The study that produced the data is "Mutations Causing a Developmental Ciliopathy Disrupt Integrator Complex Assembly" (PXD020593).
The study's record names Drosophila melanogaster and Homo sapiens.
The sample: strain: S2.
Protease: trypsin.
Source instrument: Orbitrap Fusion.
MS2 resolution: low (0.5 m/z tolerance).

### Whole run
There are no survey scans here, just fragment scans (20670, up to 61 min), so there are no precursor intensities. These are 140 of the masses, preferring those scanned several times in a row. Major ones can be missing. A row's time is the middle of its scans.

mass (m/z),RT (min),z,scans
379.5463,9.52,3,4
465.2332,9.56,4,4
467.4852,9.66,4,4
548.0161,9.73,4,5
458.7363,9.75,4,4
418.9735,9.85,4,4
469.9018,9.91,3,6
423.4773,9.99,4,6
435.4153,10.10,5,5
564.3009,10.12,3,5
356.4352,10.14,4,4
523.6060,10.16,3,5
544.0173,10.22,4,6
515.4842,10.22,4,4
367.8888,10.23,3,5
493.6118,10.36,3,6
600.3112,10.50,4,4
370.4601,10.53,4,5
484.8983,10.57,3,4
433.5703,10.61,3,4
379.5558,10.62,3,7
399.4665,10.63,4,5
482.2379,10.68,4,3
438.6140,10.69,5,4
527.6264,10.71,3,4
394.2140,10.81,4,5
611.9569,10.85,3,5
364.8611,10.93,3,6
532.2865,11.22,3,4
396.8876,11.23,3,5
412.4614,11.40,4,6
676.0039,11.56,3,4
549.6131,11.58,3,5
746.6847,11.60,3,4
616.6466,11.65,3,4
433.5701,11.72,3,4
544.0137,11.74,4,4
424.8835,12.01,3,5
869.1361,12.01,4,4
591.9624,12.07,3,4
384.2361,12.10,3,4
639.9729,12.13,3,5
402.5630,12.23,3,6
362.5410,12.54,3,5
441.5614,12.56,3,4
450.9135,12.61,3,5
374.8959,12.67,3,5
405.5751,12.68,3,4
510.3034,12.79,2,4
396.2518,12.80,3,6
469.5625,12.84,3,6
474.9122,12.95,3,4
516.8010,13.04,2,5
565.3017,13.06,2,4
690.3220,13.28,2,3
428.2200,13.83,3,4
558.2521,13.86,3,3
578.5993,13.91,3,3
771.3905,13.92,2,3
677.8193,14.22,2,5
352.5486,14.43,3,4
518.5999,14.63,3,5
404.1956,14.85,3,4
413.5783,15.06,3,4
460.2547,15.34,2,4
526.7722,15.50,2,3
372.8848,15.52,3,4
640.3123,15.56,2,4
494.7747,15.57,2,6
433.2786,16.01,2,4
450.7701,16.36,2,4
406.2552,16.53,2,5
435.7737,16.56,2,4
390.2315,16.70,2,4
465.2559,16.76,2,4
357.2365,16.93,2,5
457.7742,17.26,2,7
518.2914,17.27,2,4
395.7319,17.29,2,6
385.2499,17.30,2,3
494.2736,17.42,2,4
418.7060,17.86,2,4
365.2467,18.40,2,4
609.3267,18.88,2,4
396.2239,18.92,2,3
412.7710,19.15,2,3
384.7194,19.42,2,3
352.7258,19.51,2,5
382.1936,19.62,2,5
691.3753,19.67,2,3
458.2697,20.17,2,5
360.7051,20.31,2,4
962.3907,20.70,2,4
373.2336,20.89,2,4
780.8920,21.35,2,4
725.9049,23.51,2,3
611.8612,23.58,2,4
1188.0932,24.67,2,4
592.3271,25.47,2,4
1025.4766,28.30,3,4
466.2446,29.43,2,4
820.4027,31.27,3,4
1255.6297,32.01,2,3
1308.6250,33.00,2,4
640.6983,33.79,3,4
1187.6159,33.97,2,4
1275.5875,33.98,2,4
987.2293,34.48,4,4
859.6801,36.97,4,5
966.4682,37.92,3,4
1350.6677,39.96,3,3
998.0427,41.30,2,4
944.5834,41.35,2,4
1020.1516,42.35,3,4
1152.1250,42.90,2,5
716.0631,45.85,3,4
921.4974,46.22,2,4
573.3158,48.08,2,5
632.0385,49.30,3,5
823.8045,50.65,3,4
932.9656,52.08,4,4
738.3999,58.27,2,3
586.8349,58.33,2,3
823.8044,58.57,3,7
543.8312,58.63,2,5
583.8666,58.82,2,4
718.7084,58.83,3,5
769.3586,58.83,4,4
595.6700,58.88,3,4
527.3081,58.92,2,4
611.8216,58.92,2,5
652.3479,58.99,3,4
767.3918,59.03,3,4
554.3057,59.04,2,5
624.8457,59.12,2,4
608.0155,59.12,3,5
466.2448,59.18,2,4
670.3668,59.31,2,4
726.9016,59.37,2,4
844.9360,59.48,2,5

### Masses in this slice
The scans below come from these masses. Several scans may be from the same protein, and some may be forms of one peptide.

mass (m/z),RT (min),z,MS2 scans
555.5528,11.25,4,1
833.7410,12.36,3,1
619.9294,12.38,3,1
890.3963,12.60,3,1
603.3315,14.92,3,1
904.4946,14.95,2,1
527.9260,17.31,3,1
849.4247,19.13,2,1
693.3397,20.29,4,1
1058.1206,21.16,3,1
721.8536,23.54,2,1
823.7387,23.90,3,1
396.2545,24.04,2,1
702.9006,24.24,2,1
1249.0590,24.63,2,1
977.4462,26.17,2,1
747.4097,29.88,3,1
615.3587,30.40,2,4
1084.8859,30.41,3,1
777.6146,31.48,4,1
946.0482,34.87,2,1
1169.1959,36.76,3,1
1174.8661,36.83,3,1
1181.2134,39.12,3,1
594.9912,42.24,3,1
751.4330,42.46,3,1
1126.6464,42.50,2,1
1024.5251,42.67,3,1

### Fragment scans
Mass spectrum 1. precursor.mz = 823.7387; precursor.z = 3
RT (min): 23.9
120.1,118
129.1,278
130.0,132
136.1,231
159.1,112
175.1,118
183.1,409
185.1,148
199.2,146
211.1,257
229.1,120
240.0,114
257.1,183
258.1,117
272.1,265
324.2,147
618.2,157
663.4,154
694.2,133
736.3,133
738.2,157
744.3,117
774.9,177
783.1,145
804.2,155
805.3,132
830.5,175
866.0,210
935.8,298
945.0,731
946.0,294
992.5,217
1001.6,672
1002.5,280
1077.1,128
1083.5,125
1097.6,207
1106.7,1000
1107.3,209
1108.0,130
Possible sequences:
1. AGQPIIGTASADHTAC[+57.0215]IWGVESAR with an M+1 precursor | 90%
Assignments:
| m/z | ion |
|---|---|
| 129.1 | b2 |
| 159.1 | Imm-W |
| 175.1 | y1 |
| 229.1 | a3 or y2-NH3 |
| 240.0 | b3-NH3 |
| 257.1 | b3 |
| 618.2 | y6 |
| 694.2 | y12²⁺ |
| 738.2 | b8 or y21³⁺ |
| 804.2 | y7 |
| 830.5 | y15²⁺ |
| 866.0 | y16²⁺ |
| 935.8 | y18-H2O²⁺ |
| 945.0 | y18²⁺ |
| 992.5 | y19-H2O²⁺ |
| 1001.6 | y19²⁺ |
| 1097.6 | y21-H2O²⁺ |
| 1106.7 | y21²⁺ |

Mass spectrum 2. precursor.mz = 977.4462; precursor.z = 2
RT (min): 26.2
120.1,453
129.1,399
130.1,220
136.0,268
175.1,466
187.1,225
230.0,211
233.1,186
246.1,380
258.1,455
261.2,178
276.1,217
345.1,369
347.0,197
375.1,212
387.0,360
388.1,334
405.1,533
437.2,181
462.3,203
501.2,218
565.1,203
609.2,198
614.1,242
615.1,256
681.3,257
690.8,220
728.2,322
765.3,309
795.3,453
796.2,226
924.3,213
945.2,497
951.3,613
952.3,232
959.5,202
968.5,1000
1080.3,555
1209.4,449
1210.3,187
Possible sequences:
1. QEFINLEEGEAEQFDR | 99%
Assignments:
| m/z | ion |
|---|---|
| 120.1 | Imm-F |
| 175.1 | y1 |
| 230.0 | a2 |
| 258.1 | b2 |
| 387.0 | b3-H2O |
| 405.1 | b3 |
| 437.2 | y3 |
| 501.2 | b4-NH3 |
| 565.1 | y4 |
| 614.1 | b5-H2O |
| 615.1 | b5-NH3 |
| 765.3 | y6 |
| 951.3 | y8 |
| 952.3 | y8+i |
| 968.5 | parent-H2O²⁺ |
| 1080.3 | y9 |
| 1209.4 | y10 |
| 1210.3 | y10+i |

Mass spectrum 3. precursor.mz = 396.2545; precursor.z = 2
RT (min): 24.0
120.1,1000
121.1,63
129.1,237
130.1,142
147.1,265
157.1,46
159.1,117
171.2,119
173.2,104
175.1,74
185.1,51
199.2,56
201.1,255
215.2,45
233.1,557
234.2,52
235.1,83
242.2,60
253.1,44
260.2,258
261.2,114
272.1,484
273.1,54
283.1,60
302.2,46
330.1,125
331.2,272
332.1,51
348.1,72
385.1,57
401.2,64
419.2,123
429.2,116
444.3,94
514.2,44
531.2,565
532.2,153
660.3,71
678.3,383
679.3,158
Possible sequences:
1. LFSLALK | 99%
Assignments:
| m/z | ion |
|---|---|
| 120.1 | Imm-F |
| 147.1 | y1 |
| 233.1 | a2 |
| 242.2 | y2-H2O |
| 260.2 | y2 |
| 330.1 | b3-H2O |
| 331.2 | y3 |
| 348.1 | b3 |
| 444.3 | y4 |
| 531.2 | y5 |
| 660.3 | y6-H2O |
| 678.3 | y6 |
| 679.3 | y6+i |

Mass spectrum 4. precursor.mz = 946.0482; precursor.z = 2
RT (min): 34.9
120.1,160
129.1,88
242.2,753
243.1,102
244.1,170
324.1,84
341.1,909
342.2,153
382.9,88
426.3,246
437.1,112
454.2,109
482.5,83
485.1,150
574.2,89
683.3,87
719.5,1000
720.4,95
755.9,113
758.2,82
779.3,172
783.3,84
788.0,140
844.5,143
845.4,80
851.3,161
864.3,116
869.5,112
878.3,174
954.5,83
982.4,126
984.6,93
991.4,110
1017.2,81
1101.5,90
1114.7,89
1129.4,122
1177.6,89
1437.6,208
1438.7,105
Possible sequences:
1. LQVLPPEIAQLDLLSNK | 90%
Assignments:
| m/z | ion |
|---|---|
| 129.1 | y1-H2O |
| 242.2 | b2 |
| 244.1 | y2-NH3 |
| 324.1 | b3-NH3 |
| 341.1 | b3 |
| 426.3 | a4 |
| 437.1 | b4-NH3 |
| 454.2 | b4 |
| 574.2 | y5 |
| 719.5 | y13²⁺ |
| 984.6 | y9-NH3 |
| 1114.7 | y10 |
| 1437.6 | y13 |
| 1438.7 | y13+i |

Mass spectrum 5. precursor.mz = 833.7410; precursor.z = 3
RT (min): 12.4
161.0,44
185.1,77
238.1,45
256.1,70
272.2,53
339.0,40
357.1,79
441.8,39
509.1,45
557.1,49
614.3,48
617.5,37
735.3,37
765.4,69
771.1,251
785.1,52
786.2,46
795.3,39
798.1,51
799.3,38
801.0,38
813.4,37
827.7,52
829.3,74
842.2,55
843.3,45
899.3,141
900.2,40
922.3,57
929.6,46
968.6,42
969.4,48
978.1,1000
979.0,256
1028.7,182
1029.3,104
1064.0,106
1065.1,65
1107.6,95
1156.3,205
Possible sequences:
1. STPSATPTSRPPSGSQEGSATATAPR | 90%
Assignments:
| m/z | ion |
|---|---|
| 161.0 | a2 |
| 272.2 | y2 |
| 929.6 | y19²⁺ |
| 968.6 | b10-H2O |
| 978.1 | y20²⁺ |
| 1028.7 | b22²⁺ or y21²⁺ |
| 1064.0 | y22²⁺ |
| 1107.6 | y23²⁺ |
| 1156.3 | y24²⁺ |

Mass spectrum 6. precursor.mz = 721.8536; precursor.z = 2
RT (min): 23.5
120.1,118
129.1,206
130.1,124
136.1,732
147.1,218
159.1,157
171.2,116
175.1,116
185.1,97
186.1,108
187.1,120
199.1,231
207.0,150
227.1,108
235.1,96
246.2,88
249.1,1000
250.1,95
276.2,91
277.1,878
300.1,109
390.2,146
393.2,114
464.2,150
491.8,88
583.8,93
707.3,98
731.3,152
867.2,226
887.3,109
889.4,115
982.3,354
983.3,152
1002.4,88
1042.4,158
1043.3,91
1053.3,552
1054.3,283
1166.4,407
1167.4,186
Possible sequences:
1. YLLADC[+57.0215]NEAFVK | 99%
Assignments:
| m/z | ion |
|---|---|
| 120.1 | Imm-F |
| 129.1 | y1-H2O |
| 147.1 | y1 |
| 246.2 | y2 |
| 249.1 | a2 |
| 277.1 | b2 |
| 390.2 | b3 |
| 393.2 | y3 |
| 464.2 | y4 |
| 491.8 | y8²⁺ |
| 583.8 | y10²⁺ |
| 707.3 | y6 |
| 867.2 | y7 |
| 982.3 | y8 |
| 983.3 | y8+i |
| 1053.3 | y9 |
| 1054.3 | y9+i |
| 1166.4 | y10 |
| 1167.4 | y10+i |

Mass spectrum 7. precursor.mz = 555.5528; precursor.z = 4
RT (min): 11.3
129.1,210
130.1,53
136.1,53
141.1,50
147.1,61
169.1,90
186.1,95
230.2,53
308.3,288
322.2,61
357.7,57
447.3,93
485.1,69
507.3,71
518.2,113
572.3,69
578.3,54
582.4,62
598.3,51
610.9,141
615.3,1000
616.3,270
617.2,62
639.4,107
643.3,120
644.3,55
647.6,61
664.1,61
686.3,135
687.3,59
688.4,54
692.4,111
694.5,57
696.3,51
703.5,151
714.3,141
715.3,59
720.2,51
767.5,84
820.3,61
Possible sequences:
1. KTPSSAAAPKPAIGQQAPASGQR | 99%
Assignments:
| m/z | ion |
|---|---|
| 230.2 | b2 |
| 308.3 | y6²⁺ |
| 322.2 | b7²⁺ |
| 357.7 | b8²⁺ |
| 447.3 | y4 |
| 518.2 | y5 |
| 572.3 | b6 |
| 598.3 | y6-NH3 |
| 610.9 | b13²⁺ |
| 615.3 | y6 |
| 616.3 | y6+i |
| 639.4 | b14²⁺ |
| 643.3 | b7 |
| 644.3 | b7+i |
| 686.3 | y7 |
| 687.3 | y7+i |
| 703.5 | b15²⁺ |
| 714.3 | b8 |
| 715.3 | b8+i |
| 767.5 | b16²⁺ |

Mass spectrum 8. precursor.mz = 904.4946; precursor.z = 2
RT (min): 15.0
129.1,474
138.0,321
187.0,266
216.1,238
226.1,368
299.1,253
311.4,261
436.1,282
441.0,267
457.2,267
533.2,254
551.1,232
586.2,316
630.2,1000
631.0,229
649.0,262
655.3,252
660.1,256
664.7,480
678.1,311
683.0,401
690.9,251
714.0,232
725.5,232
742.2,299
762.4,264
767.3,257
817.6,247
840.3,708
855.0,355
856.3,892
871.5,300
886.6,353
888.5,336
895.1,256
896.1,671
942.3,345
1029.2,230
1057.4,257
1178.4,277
Possible sequences:
1. KPLPDNVSVVEPKEEK | 90%
Assignments:
| m/z | ion |
|---|---|
| 129.1 | y1-H2O |
| 226.1 | b2 |
| 436.1 | b4 |
| 533.2 | y4 or b5-H2O |
| 551.1 | b5 |
| 630.2 | y5 |
| 631.0 | y5+i |
| 742.2 | y6-NH3 |
| 840.3 | y15²⁺ |
| 1178.4 | b11 |

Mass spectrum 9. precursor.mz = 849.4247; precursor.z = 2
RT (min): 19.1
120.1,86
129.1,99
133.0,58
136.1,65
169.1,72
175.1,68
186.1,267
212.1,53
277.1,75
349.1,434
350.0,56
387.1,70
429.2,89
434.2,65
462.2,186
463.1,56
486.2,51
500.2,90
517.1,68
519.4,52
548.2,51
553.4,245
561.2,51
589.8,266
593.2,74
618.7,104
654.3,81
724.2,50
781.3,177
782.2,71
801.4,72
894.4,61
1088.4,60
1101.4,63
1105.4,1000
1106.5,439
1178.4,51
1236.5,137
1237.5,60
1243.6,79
Possible sequences:
1. GQYLMPNIGYGSNKR | 99%
Assignments:
| m/z | ion |
|---|---|
| 136.1 | Imm-Y |
| 169.1 | b2-NH3 |
| 175.1 | y1 |
| 186.1 | b2 |
| 349.1 | b3 |
| 350.0 | b3+i |
| 434.2 | a4 |
| 462.2 | b4 |
| 463.1 | b4+i |
| 486.2 | y4-H2O |
| 553.4 | y10²⁺ |
| 561.2 | y5 |
| 593.2 | b5 |
| 618.7 | y11²⁺ |
| 724.2 | y6 |
| 781.3 | y7 |
| 782.2 | y7+i |
| 894.4 | y8 |
| 1088.4 | y10-NH3 |
| 1105.4 | y10 |
| 1106.5 | y10+i |
| 1236.5 | y11 |
| 1237.5 | y11+i |

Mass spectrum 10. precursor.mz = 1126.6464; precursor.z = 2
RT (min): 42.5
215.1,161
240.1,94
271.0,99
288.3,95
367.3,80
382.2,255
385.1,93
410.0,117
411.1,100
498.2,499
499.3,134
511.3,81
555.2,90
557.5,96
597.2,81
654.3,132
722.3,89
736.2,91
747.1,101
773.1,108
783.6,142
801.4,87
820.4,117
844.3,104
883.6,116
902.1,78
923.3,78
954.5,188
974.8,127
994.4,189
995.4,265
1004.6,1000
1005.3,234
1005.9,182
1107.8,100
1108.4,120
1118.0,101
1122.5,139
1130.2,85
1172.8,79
Possible sequences:
1. MLPGVGVFGTGEIANVLVPLLR | 90%
Assignments:
| m/z | ion |
|---|---|
| 271.0 | y2-NH3 |
| 288.3 | y2 |
| 498.2 | y4 or b5 |
| 555.2 | b6 |
| 597.2 | y5 |
| 654.3 | b7 |
| 801.4 | b8 |
| 923.3 | y8 |
| 994.4 | y9 |
| 1004.6 | y20²⁺ |
| 1107.8 | y10 |

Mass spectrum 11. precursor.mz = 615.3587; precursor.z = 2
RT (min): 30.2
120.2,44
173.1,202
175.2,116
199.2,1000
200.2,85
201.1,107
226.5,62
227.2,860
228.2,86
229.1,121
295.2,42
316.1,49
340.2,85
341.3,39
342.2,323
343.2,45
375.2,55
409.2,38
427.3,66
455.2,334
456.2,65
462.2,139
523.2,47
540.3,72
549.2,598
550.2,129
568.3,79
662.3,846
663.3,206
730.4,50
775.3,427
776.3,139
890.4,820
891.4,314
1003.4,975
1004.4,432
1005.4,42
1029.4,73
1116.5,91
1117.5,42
Possible sequences:
1. LLNDLNSISLK | 35%
2. ILNNLC[+57.0215]TLLR | 25%
More than one peptide fits the precursor and some of the fragments.
Assignments, taking the likeliest candidate:
| m/z | ion |
|---|---|
| 199.2 | a2 |
| 227.2 | b2 |
| 1003.4 | y9 |
| 1004.4 | y9+i |
| 1116.5 | y10 |
| 1117.5 | y10+i |

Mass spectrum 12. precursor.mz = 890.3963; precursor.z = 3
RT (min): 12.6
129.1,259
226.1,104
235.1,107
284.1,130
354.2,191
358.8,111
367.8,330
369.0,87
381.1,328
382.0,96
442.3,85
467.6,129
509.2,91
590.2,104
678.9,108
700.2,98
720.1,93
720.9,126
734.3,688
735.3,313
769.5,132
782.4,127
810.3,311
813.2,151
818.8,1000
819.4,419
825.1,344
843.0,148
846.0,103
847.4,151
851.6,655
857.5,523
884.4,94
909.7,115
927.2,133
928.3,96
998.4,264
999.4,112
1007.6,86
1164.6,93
Possible sequences: unassigned

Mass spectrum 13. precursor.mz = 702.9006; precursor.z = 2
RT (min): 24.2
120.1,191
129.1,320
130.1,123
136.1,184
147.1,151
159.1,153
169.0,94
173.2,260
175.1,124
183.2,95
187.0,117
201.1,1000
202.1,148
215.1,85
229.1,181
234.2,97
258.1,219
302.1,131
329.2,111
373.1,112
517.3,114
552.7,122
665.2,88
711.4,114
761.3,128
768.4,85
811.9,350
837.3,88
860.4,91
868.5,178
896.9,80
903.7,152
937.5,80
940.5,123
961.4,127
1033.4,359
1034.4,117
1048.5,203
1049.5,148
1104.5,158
Possible sequences:
1. SLGVSTVSVEIVSK | 99%
Assignments:
| m/z | ion |
|---|---|
| 129.1 | y1-H2O |
| 147.1 | y1 |
| 173.2 | a2 |
| 183.2 | b2-H2O |
| 201.1 | b2 |
| 234.2 | y2 |
| 258.1 | b3 |
| 329.2 | a4 |
| 517.3 | a6 |
| 761.3 | y7 |
| 860.4 | y8 |
| 961.4 | y9 |
| 1048.5 | y10 |
| 1049.5 | y10+i |

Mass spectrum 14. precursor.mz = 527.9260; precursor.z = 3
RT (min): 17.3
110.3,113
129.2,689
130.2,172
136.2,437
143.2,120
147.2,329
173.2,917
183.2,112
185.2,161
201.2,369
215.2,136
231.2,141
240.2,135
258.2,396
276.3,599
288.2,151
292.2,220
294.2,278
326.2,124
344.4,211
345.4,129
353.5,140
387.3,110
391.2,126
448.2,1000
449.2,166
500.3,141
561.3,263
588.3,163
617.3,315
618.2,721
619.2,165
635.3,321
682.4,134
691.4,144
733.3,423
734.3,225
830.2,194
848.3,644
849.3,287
Possible sequences:
1. YKIETVDDGLGDEK | 99%
Assignments:
| m/z | ion |
|---|---|
| 136.2 | Imm-Y |
| 147.2 | y1 |
| 276.3 | y2 |
| 292.2 | b2 |
| 387.3 | b3-H2O |
| 391.2 | y3 |
| 448.2 | y4 |
| 449.2 | y4+i |
| 561.3 | y5 |
| 617.3 | b5-H2O |
| 618.2 | y6 |
| 619.2 | y6+i |
| 635.3 | b5 |
| 733.3 | y7 |
| 848.3 | y8 |
| 849.3 | y8+i |

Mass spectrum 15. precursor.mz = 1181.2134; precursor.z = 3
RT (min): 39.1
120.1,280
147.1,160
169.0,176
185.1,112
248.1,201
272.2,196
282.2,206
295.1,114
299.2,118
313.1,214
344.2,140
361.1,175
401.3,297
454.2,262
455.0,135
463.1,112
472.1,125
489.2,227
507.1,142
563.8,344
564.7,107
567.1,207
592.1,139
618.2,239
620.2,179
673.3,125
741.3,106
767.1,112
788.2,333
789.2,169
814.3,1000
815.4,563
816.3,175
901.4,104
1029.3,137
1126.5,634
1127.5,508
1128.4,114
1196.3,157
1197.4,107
Possible sequences:
1. LDGDGFGDSFGQPALFEDDLFGDPSQPVEQITK | 90%
Assignments:
| m/z | ion |
|---|---|
| 120.1 | Imm-F |
| 147.1 | y1 |
| 248.1 | y2 |
| 344.2 | y3-NH3 |
| 361.1 | y3 |
| 472.1 | y4-NH3 or y8²⁺ |
| 489.2 | y4 |
| 563.8 | y10²⁺ |
| 618.2 | y5 |
| 814.3 | y7 |
| 815.4 | y7+i |
| 1126.5 | y10 |
| 1127.5 | y10+i |
| 1196.3 | b12 |
| 1197.4 | b12+i |

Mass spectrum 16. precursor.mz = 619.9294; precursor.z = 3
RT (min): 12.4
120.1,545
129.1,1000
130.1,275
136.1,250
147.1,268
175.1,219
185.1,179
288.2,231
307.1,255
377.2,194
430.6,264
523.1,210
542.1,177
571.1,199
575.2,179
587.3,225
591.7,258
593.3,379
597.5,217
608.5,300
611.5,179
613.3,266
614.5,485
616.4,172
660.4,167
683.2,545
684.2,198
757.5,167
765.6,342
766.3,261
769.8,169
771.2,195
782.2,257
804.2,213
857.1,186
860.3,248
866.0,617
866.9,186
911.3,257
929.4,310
Possible sequences:
1. THTQTSDASFVC[+57.0215]SEC[+57.0215]K | 99%
Assignments:
| m/z | ion |
|---|---|
| 120.1 | Imm-F |
| 129.1 | y1-H2O |
| 147.1 | y1 |
| 307.1 | y2 |
| 523.1 | y4 |
| 683.2 | y5 |
| 684.2 | y5+i |
| 771.2 | b7 |
| 782.2 | y6 |
| 911.3 | y7-H2O or b9-H2O |
| 929.4 | y7 |

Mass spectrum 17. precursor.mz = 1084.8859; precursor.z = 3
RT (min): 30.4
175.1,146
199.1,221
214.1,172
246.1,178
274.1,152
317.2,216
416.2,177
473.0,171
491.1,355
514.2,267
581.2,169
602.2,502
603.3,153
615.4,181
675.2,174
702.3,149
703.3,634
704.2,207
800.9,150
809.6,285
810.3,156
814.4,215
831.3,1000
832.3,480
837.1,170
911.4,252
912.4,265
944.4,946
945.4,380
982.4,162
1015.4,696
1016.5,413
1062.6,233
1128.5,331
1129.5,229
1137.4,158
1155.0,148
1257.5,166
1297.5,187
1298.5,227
Possible sequences:
1. VNVC[+57.0215]LNHPQVLC[+57.0215]LSPTYELAIQTGEVAAR | 99%
Assignments:
| m/z | ion |
|---|---|
| 175.1 | y1 |
| 214.1 | b2 |
| 246.1 | y2 |
| 317.2 | y3 |
| 416.2 | y4 |
| 473.0 | b4 |
| 581.2 | b10²⁺ |
| 602.2 | y6 |
| 603.3 | y6+i |
| 703.3 | y7 |
| 704.2 | y7+i |
| 800.9 | y15-H2O²⁺ |
| 810.3 | y15²⁺ |
| 814.4 | y8-NH3 |
| 831.3 | y8 |
| 832.3 | y8+i |
| 837.1 | b7 |
| 944.4 | y9 |
| 945.4 | y9+i |
| 1015.4 | y10 |
| 1016.5 | y10+i |
| 1062.6 | b9 |
| 1128.5 | y11 |
| 1129.5 | y11+i |
| 1155.0 | b20²⁺ |
| 1257.5 | y12 |

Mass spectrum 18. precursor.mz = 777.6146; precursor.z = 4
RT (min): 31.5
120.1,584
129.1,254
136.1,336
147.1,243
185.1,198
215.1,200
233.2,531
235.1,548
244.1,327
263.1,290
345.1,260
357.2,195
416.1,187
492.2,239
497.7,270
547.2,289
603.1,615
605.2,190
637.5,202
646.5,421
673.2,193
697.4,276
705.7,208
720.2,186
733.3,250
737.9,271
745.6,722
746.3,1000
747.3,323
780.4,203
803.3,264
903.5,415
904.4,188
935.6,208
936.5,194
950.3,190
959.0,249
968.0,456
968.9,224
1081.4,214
Possible sequences:
1. IFDNDVLENIESLDPHSLDAHADMPGSR | 90%
Assignments:
| m/z | ion |
|---|---|
| 120.1 | Imm-F |
| 233.2 | a2 |
| 416.1 | y4 |
| 497.7 | y14³⁺ |
| 547.2 | y5 |
| 603.1 | y17³⁺ |
| 605.2 | b5 |
| 697.4 | y13²⁺ |
| 733.3 | y7 |
| 746.3 | y14²⁺ |
| 803.3 | y15²⁺ |
| 903.5 | y17²⁺ |
| 959.0 | y18-H2O²⁺ |
| 968.0 | y18²⁺ |
| 1081.4 | y20²⁺ |

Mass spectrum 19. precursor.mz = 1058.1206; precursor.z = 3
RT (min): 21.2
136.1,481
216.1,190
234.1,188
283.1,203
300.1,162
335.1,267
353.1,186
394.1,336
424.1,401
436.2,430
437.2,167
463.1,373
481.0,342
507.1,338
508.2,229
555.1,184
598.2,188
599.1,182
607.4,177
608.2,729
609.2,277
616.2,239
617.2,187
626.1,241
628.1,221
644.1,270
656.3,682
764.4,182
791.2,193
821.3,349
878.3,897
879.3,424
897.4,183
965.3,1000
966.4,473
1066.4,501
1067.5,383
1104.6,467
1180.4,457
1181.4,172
Possible sequences:
1. YDDSYFTENEDAGNQTAANTSGGGVTATTSK | 99%
Assignments:
| m/z | ion |
|---|---|
| 136.1 | Imm-Y |
| 216.1 | y2-H2O |
| 234.1 | y2 |
| 335.1 | y3 |
| 394.1 | b3 |
| 436.2 | y4 |
| 437.2 | y4+i |
| 463.1 | b4-H2O |
| 481.0 | b4 |
| 507.1 | y5 |
| 608.2 | y6 |
| 609.2 | y6+i |
| 616.2 | a5 |
| 626.1 | b5-H2O |
| 644.1 | b5 |
| 764.4 | y8 |
| 791.2 | b6 |
| 821.3 | y9 |
| 878.3 | y10 |
| 879.3 | y10+i |
| 897.4 | y20²⁺ |
| 965.3 | y11 |
| 966.4 | y11+i |
| 1066.4 | y12 |
| 1067.5 | y12+i |
| 1104.6 | b20²⁺ |
| 1180.4 | y13 |
| 1181.4 | y13+i |

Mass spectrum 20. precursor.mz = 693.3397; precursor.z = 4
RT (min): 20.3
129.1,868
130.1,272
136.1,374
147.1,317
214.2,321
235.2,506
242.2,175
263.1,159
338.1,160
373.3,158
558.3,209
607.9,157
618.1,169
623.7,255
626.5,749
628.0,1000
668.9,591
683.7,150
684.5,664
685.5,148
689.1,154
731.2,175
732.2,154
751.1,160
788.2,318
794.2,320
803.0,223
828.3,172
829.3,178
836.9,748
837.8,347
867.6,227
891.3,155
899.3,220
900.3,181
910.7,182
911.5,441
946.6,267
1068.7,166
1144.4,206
Possible sequences:
1. VYKEDDEASEESHPINWRPDLLK | 99%
Assignments:
| m/z | ion |
|---|---|
| 129.1 | y1-H2O |
| 136.1 | Imm-Y |
| 147.1 | y1 |
| 235.2 | a2 |
| 242.2 | y2-H2O |
| 263.1 | b2 |
| 373.3 | y3 |
| 607.9 | y15³⁺ |
| 626.5 | y10²⁺ |
| 689.1 | parent-H2O⁴⁺ |
| 751.1 | y19³⁺ or b13-H2O²⁺ |
| 803.0 | y13²⁺ |
| 836.9 | y21³⁺ |
| 867.6 | y14²⁺ |
| 891.3 | y22³⁺ |
| 946.6 | y16²⁺ |
| 1068.7 | y18²⁺ |

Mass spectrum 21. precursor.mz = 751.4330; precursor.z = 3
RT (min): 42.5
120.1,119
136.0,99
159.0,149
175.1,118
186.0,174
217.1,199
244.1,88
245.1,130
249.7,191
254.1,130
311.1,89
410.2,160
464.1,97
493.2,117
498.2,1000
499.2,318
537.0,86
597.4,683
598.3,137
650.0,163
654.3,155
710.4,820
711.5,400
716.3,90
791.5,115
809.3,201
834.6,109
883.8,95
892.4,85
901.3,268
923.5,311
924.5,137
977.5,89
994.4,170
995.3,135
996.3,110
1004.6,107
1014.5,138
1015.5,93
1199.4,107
The same neutral mass as scan 10, at another charge and at about the same time. Recurring here: that scan's b7, y5, y8 and y20²⁺.
Possible sequences:
1. MLPGVGVFGTGEIANVLVPLLR | 90%
Assignments:
| m/z | ion |
|---|---|
| 120.1 | Imm-F |
| 175.1 | y1 |
| 217.1 | a2 |
| 245.1 | b2 |
| 249.7 | y4²⁺ or b5²⁺ |
| 498.2 | b5 or y4 |
| 597.4 | y5 |
| 598.3 | y5+i |
| 654.3 | b7 |
| 710.4 | y6 |
| 711.5 | y6+i |
| 923.5 | y8 |
| 924.5 | y8+i |
| 977.5 | y9-NH3 |
| 1004.6 | y20²⁺ |

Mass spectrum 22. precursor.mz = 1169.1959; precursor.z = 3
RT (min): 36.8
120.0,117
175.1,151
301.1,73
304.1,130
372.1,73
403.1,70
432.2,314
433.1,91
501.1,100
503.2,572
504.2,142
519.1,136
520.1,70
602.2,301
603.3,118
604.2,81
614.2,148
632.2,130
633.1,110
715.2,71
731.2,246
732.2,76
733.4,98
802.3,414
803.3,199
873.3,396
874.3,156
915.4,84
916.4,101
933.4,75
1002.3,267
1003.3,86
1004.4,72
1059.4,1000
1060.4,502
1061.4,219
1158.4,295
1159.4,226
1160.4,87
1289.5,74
Possible sequences:
1. ATGAAFITSLTNMDGEESFDASMVGEAAEVAQER | 99%
Assignments:
| m/z | ion |
|---|---|
| 120.0 | Imm-F |
| 175.1 | y1 |
| 301.1 | b4 |
| 304.1 | y2 |
| 372.1 | b5 |
| 432.2 | y3 |
| 433.1 | y3+i |
| 501.1 | b6-H2O |
| 503.2 | y4 |
| 504.2 | y4+i |
| 519.1 | b6 |
| 602.2 | y5 |
| 603.3 | y5+i |
| 614.2 | b7-H2O |
| 632.2 | b7 |
| 731.2 | y6 |
| 732.2 | y6+i |
| 733.4 | b8 |
| 802.3 | y7 |
| 803.3 | y7+i |
| 873.3 | y8 |
| 874.3 | y8+i |
| 915.4 | b10-H2O |
| 916.4 | b10-NH3 |
| 933.4 | b10 |
| 1002.3 | y9 |
| 1003.3 | y9+i |
| 1059.4 | y10 |
| 1060.4 | y10+i |
| 1158.4 | y11 |
| 1159.4 | y11+i |
| 1289.5 | y12 |

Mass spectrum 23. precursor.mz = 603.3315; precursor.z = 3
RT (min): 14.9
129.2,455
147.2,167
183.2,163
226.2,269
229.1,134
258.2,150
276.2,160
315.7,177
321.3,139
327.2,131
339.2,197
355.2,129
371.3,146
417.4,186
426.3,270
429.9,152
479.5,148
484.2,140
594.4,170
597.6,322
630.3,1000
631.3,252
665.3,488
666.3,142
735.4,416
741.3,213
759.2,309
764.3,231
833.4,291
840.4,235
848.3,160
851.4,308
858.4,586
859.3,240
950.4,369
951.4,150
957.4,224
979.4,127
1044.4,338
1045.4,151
Possible sequences:
1. KPLPDNVSVVEPKEEK | 99%
Assignments:
| m/z | ion |
|---|---|
| 147.2 | y1 |
| 226.2 | b2 |
| 276.2 | y2 or b5²⁺ |
| 315.7 | y5²⁺ |
| 339.2 | b3 |
| 417.4 | b8-H2O²⁺ |
| 426.3 | b8²⁺ |
| 429.9 | y7²⁺ |
| 479.5 | y8²⁺ |
| 597.6 | parent-H2O³⁺ |
| 630.3 | y5 |
| 631.3 | y5+i |
| 665.3 | b6 |
| 666.3 | b6+i |
| 735.4 | y13²⁺ |
| 741.3 | y6-H2O |
| 759.2 | y6 |
| 764.3 | b7 |
| 833.4 | b8-H2O |
| 840.4 | y15²⁺ or y7-H2O |
| 851.4 | b8 |
| 858.4 | y7 |
| 859.3 | y7+i |
| 950.4 | b9 |
| 951.4 | b9+i |
| 957.4 | y8 |
| 1044.4 | y9 |
| 1045.4 | y9+i |

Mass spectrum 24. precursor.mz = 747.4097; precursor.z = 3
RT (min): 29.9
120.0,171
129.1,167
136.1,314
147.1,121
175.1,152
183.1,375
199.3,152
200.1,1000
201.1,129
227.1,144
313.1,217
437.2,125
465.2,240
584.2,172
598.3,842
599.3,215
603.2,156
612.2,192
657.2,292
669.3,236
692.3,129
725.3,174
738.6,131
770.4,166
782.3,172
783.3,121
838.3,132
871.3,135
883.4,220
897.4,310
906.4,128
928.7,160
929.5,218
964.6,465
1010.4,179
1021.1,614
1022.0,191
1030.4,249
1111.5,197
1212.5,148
Possible sequences:
1. AQLADTSDILTTLDLAPPTKR | 99%
Assignments:
| m/z | ion |
|---|---|
| 175.1 | y1 |
| 183.1 | b2-NH3 |
| 200.1 | b2 |
| 313.1 | b3 |
| 598.3 | y5 |
| 599.3 | y5+i |
| 669.3 | y6 |
| 782.3 | y7 |
| 871.3 | y16²⁺ |
| 897.4 | y8 |
| 964.6 | y18²⁺ |
| 1010.4 | y9 or b10-H2O |
| 1021.1 | y19²⁺ |
| 1111.5 | y10 |
| 1212.5 | y11 or b12-H2O |

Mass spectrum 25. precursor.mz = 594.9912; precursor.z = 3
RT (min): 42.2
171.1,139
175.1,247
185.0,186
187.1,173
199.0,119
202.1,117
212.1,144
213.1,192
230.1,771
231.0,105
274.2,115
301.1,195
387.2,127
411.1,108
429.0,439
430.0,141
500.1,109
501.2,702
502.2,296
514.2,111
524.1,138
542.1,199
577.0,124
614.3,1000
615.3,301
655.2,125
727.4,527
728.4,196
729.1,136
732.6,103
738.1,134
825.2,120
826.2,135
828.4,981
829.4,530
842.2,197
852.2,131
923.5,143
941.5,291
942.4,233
Possible sequences:
1. DNAPTDDILTLINLVR | 99%
Assignments:
| m/z | ion |
|---|---|
| 175.1 | y1 |
| 202.1 | a2 |
| 212.1 | b2-H2O |
| 230.1 | b2 |
| 274.2 | y2 |
| 301.1 | b3 |
| 387.2 | y3 |
| 501.2 | y4 |
| 502.2 | y4+i |
| 614.3 | y5 |
| 615.3 | y5+i |
| 727.4 | y6 |
| 728.4 | y6+i |
| 828.4 | y7 |
| 829.4 | y7+i |
| 842.2 | b8 |
| 923.5 | y8-H2O |
| 941.5 | y8 |

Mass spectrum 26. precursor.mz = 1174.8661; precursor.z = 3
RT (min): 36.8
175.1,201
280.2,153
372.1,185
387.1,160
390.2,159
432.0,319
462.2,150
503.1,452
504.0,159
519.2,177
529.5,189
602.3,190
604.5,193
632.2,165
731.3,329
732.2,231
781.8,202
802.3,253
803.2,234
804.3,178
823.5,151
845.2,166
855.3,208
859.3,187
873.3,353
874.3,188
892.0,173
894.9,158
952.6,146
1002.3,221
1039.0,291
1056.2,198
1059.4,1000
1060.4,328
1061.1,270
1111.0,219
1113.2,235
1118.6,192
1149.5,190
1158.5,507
Possible sequences:
1. ATGAAFITSLTNM[+15.9949]DGEESFDASMVGEAAEVAQER with an M+1 precursor | 60%
2. ATGAAFITSLTNMDGEESFDASM[+15.9949]VGEAAEVAQER with an M+1 precursor | 25%
These differ only in where the modification sits.
Assignments, taking the likeliest candidate:
| m/z | ion |
|---|---|
| 175.1 | y1 |
| 372.1 | b5 |
| 432.0 | y3 |
| 503.1 | y4 |
| 504.0 | y4+i |
| 519.2 | b6 |
| 602.3 | y5 |
| 632.2 | b7 |
| 731.3 | y6 |
| 781.8 | y15²⁺ |
| 802.3 | y7 |
| 855.3 | y8-H2O or y16²⁺ |
| 873.3 | y8 |
| 874.3 | y8+i |
| 1002.3 | y9 |
| 1056.2 | y20²⁺ |
| 1059.4 | y10 |
| 1060.4 | y10+i |
| 1158.5 | y11 |

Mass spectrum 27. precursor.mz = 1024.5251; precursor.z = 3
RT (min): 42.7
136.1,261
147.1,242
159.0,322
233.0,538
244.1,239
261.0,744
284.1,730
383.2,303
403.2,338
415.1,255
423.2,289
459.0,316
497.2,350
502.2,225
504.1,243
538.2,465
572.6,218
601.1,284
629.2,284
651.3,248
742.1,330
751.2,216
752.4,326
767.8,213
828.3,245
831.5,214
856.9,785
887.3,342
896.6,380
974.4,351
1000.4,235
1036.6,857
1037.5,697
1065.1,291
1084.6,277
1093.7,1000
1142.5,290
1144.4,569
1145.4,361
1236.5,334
Possible sequences:
1. MEENPWVNPIAEQYLLGISHVIDYLK | 99%
Assignments:
| m/z | ion |
|---|---|
| 147.1 | y1 |
| 159.0 | Imm-W |
| 233.0 | a2 |
| 261.0 | b2 |
| 423.2 | y3 |
| 504.1 | b4 |
| 538.2 | y4 |
| 572.6 | y10²⁺ |
| 601.1 | b5 |
| 629.2 | y11²⁺ |
| 651.3 | y5 |
| 767.8 | y13²⁺ |
| 831.5 | y14²⁺ |
| 856.9 | y22³⁺ |
| 887.3 | y7 |
| 974.4 | y8 |
| 1000.4 | b8 |
| 1036.6 | y18²⁺ |
| 1093.7 | y19²⁺ |
| 1144.4 | y10 |
| 1145.4 | y10+i |
| 1236.5 | y21²⁺ |

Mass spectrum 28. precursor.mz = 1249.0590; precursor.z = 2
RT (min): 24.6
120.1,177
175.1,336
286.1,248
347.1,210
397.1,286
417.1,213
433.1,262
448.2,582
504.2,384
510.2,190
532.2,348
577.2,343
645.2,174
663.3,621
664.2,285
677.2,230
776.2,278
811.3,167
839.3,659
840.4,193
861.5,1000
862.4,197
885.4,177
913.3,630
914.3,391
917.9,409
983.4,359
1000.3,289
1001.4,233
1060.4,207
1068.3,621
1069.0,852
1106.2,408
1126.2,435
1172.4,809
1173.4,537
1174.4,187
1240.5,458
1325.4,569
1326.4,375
Possible sequences:
1. FVDGLMIHSGDPC[+57.0215]NDYVETATR | 99%
Assignments:
| m/z | ion |
|---|---|
| 175.1 | y1 |
| 347.1 | y3 |
| 448.2 | y4 |
| 504.2 | a5 |
| 532.2 | b5 |
| 577.2 | y5 |
| 645.2 | b6-H2O |
| 663.3 | b6 or y11²⁺ |
| 776.2 | b7 |
| 839.3 | y7 |
| 840.4 | y7+i |
| 861.5 | y15²⁺ |
| 885.4 | a8 |
| 913.3 | b8 |
| 914.3 | b8+i |
| 917.9 | y16²⁺ |
| 983.4 | y17²⁺ |
| 1000.3 | b9 |
| 1001.4 | b9+i |
| 1068.3 | y9 |
| 1126.2 | y20²⁺ |
| 1172.4 | b11 |
| 1173.4 | b11+i |
| 1325.4 | y11 |
| 1326.4 | y11+i |

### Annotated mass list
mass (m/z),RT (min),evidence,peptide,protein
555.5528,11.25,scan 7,KTPSSAAAPKPAIGQQAPASGQR,Map60
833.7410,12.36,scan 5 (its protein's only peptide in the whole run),STPSATPTSRPPSGSQEGSATATAPR,SD04373p (Q8MRG2) (rests on one peptide)
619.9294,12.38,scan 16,THTQTSDASFVC[+57.0215]SEC[+57.0215]K,pita
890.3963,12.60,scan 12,unlabelled,-
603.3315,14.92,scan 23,KPLPDNVSVVEPKEEK,RpS3
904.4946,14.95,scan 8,KPLPDNVSVVEPKEEK,RpS3
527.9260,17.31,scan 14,YKIETVDDGLGDEK,mod(mdg4)
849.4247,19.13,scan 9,GQYLMPNIGYGSNKR,RpL32
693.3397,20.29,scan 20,VYKEDDEASEESHPINWRPDLLK,Tango4
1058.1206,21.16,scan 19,YDDSYFTENEDAGNQTAANTSGGGVTATTSK,mod(mdg4)
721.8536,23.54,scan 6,YLLADC[+57.0215]NEAFVK,vtd
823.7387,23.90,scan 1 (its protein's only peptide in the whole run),AGQPIIGTASADHTAC[+57.0215]IWGVESAR with an M+1 precursor,Wdr37 (rests on one peptide)
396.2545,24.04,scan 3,LFSLALK,LD24355p (Q9W1C8)
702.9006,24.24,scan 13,SLGVSTVSVEIVSK,vtd
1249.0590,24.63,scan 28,FVDGLMIHSGDPC[+57.0215]NDYVETATR,RpS3
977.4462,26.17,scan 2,QEFINLEEGEAEQFDR,Mlf-RC
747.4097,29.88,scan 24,AQLADTSDILTTLDLAPPTKR,vtd
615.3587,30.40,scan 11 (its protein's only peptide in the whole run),LLNDLNSISLK (only a guess),"kibra, if the peptide is right (rests on one peptide)"
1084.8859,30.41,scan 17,VNVC[+57.0215]LNHPQVLC[+57.0215]LSPTYELAIQTGEVAAR,Dbp80
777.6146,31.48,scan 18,IFDNDVLENIESLDPHSLDAHADMPGSR,vtd
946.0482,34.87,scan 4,LQVLPPEIAQLDLLSNK,ics
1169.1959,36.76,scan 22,ATGAAFITSLTNMDGEESFDASMVGEAAEVAQER,CCT1
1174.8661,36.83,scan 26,ATGAAFITSLTNM[+15.9949]DGEESFDASMVGEAAEVAQER with an M+1 precursor (site uncertain),CCT1
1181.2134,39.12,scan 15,LDGDGFGDSFGQPALFEDDLFGDPSQPVEQITK,vtd
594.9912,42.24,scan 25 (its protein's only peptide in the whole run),DNAPTDDILTLINLVR,SD08447p (Q9W3Q2) (rests on one peptide)
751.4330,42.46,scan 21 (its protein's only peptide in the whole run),MLPGVGVFGTGEIANVLVPLLR,BcDNA.GH03377 (Q9Y153) (rests on one peptide)
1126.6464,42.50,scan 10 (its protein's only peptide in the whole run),MLPGVGVFGTGEIANVLVPLLR,BcDNA.GH03377 (Q9Y153) (rests on one peptide)
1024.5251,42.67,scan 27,MEENPWVNPIAEQYLLGISHVIDYLK,ics

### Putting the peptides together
- Scans 4 and 27: 2 peptides of Ras suppressor protein 1 (ics, Q9V428). These scans cover residues 202-218 and 223-248 of its 283 residues.
- Scans 6, 13, 15, 18 and 24: 5 peptides of DNA repair protein Rad21 (vtd, Q9UB09). These scans cover residues 73-84, 186-246, 350-370 and 479-492 of its 715 residues.
- Scans 8, 23 and 28: 2 peptides of Small ribosomal subunit protein uS3 (RpS3, Q06559). These scans cover residues 154-175 and 204-219 of its 246 residues.
- Scans 14 and 19: 2 peptides of Modifier of mdg4 (mod(mdg4), Q86B87). These scans cover residues 159-172 and 344-374 of its 610 residues.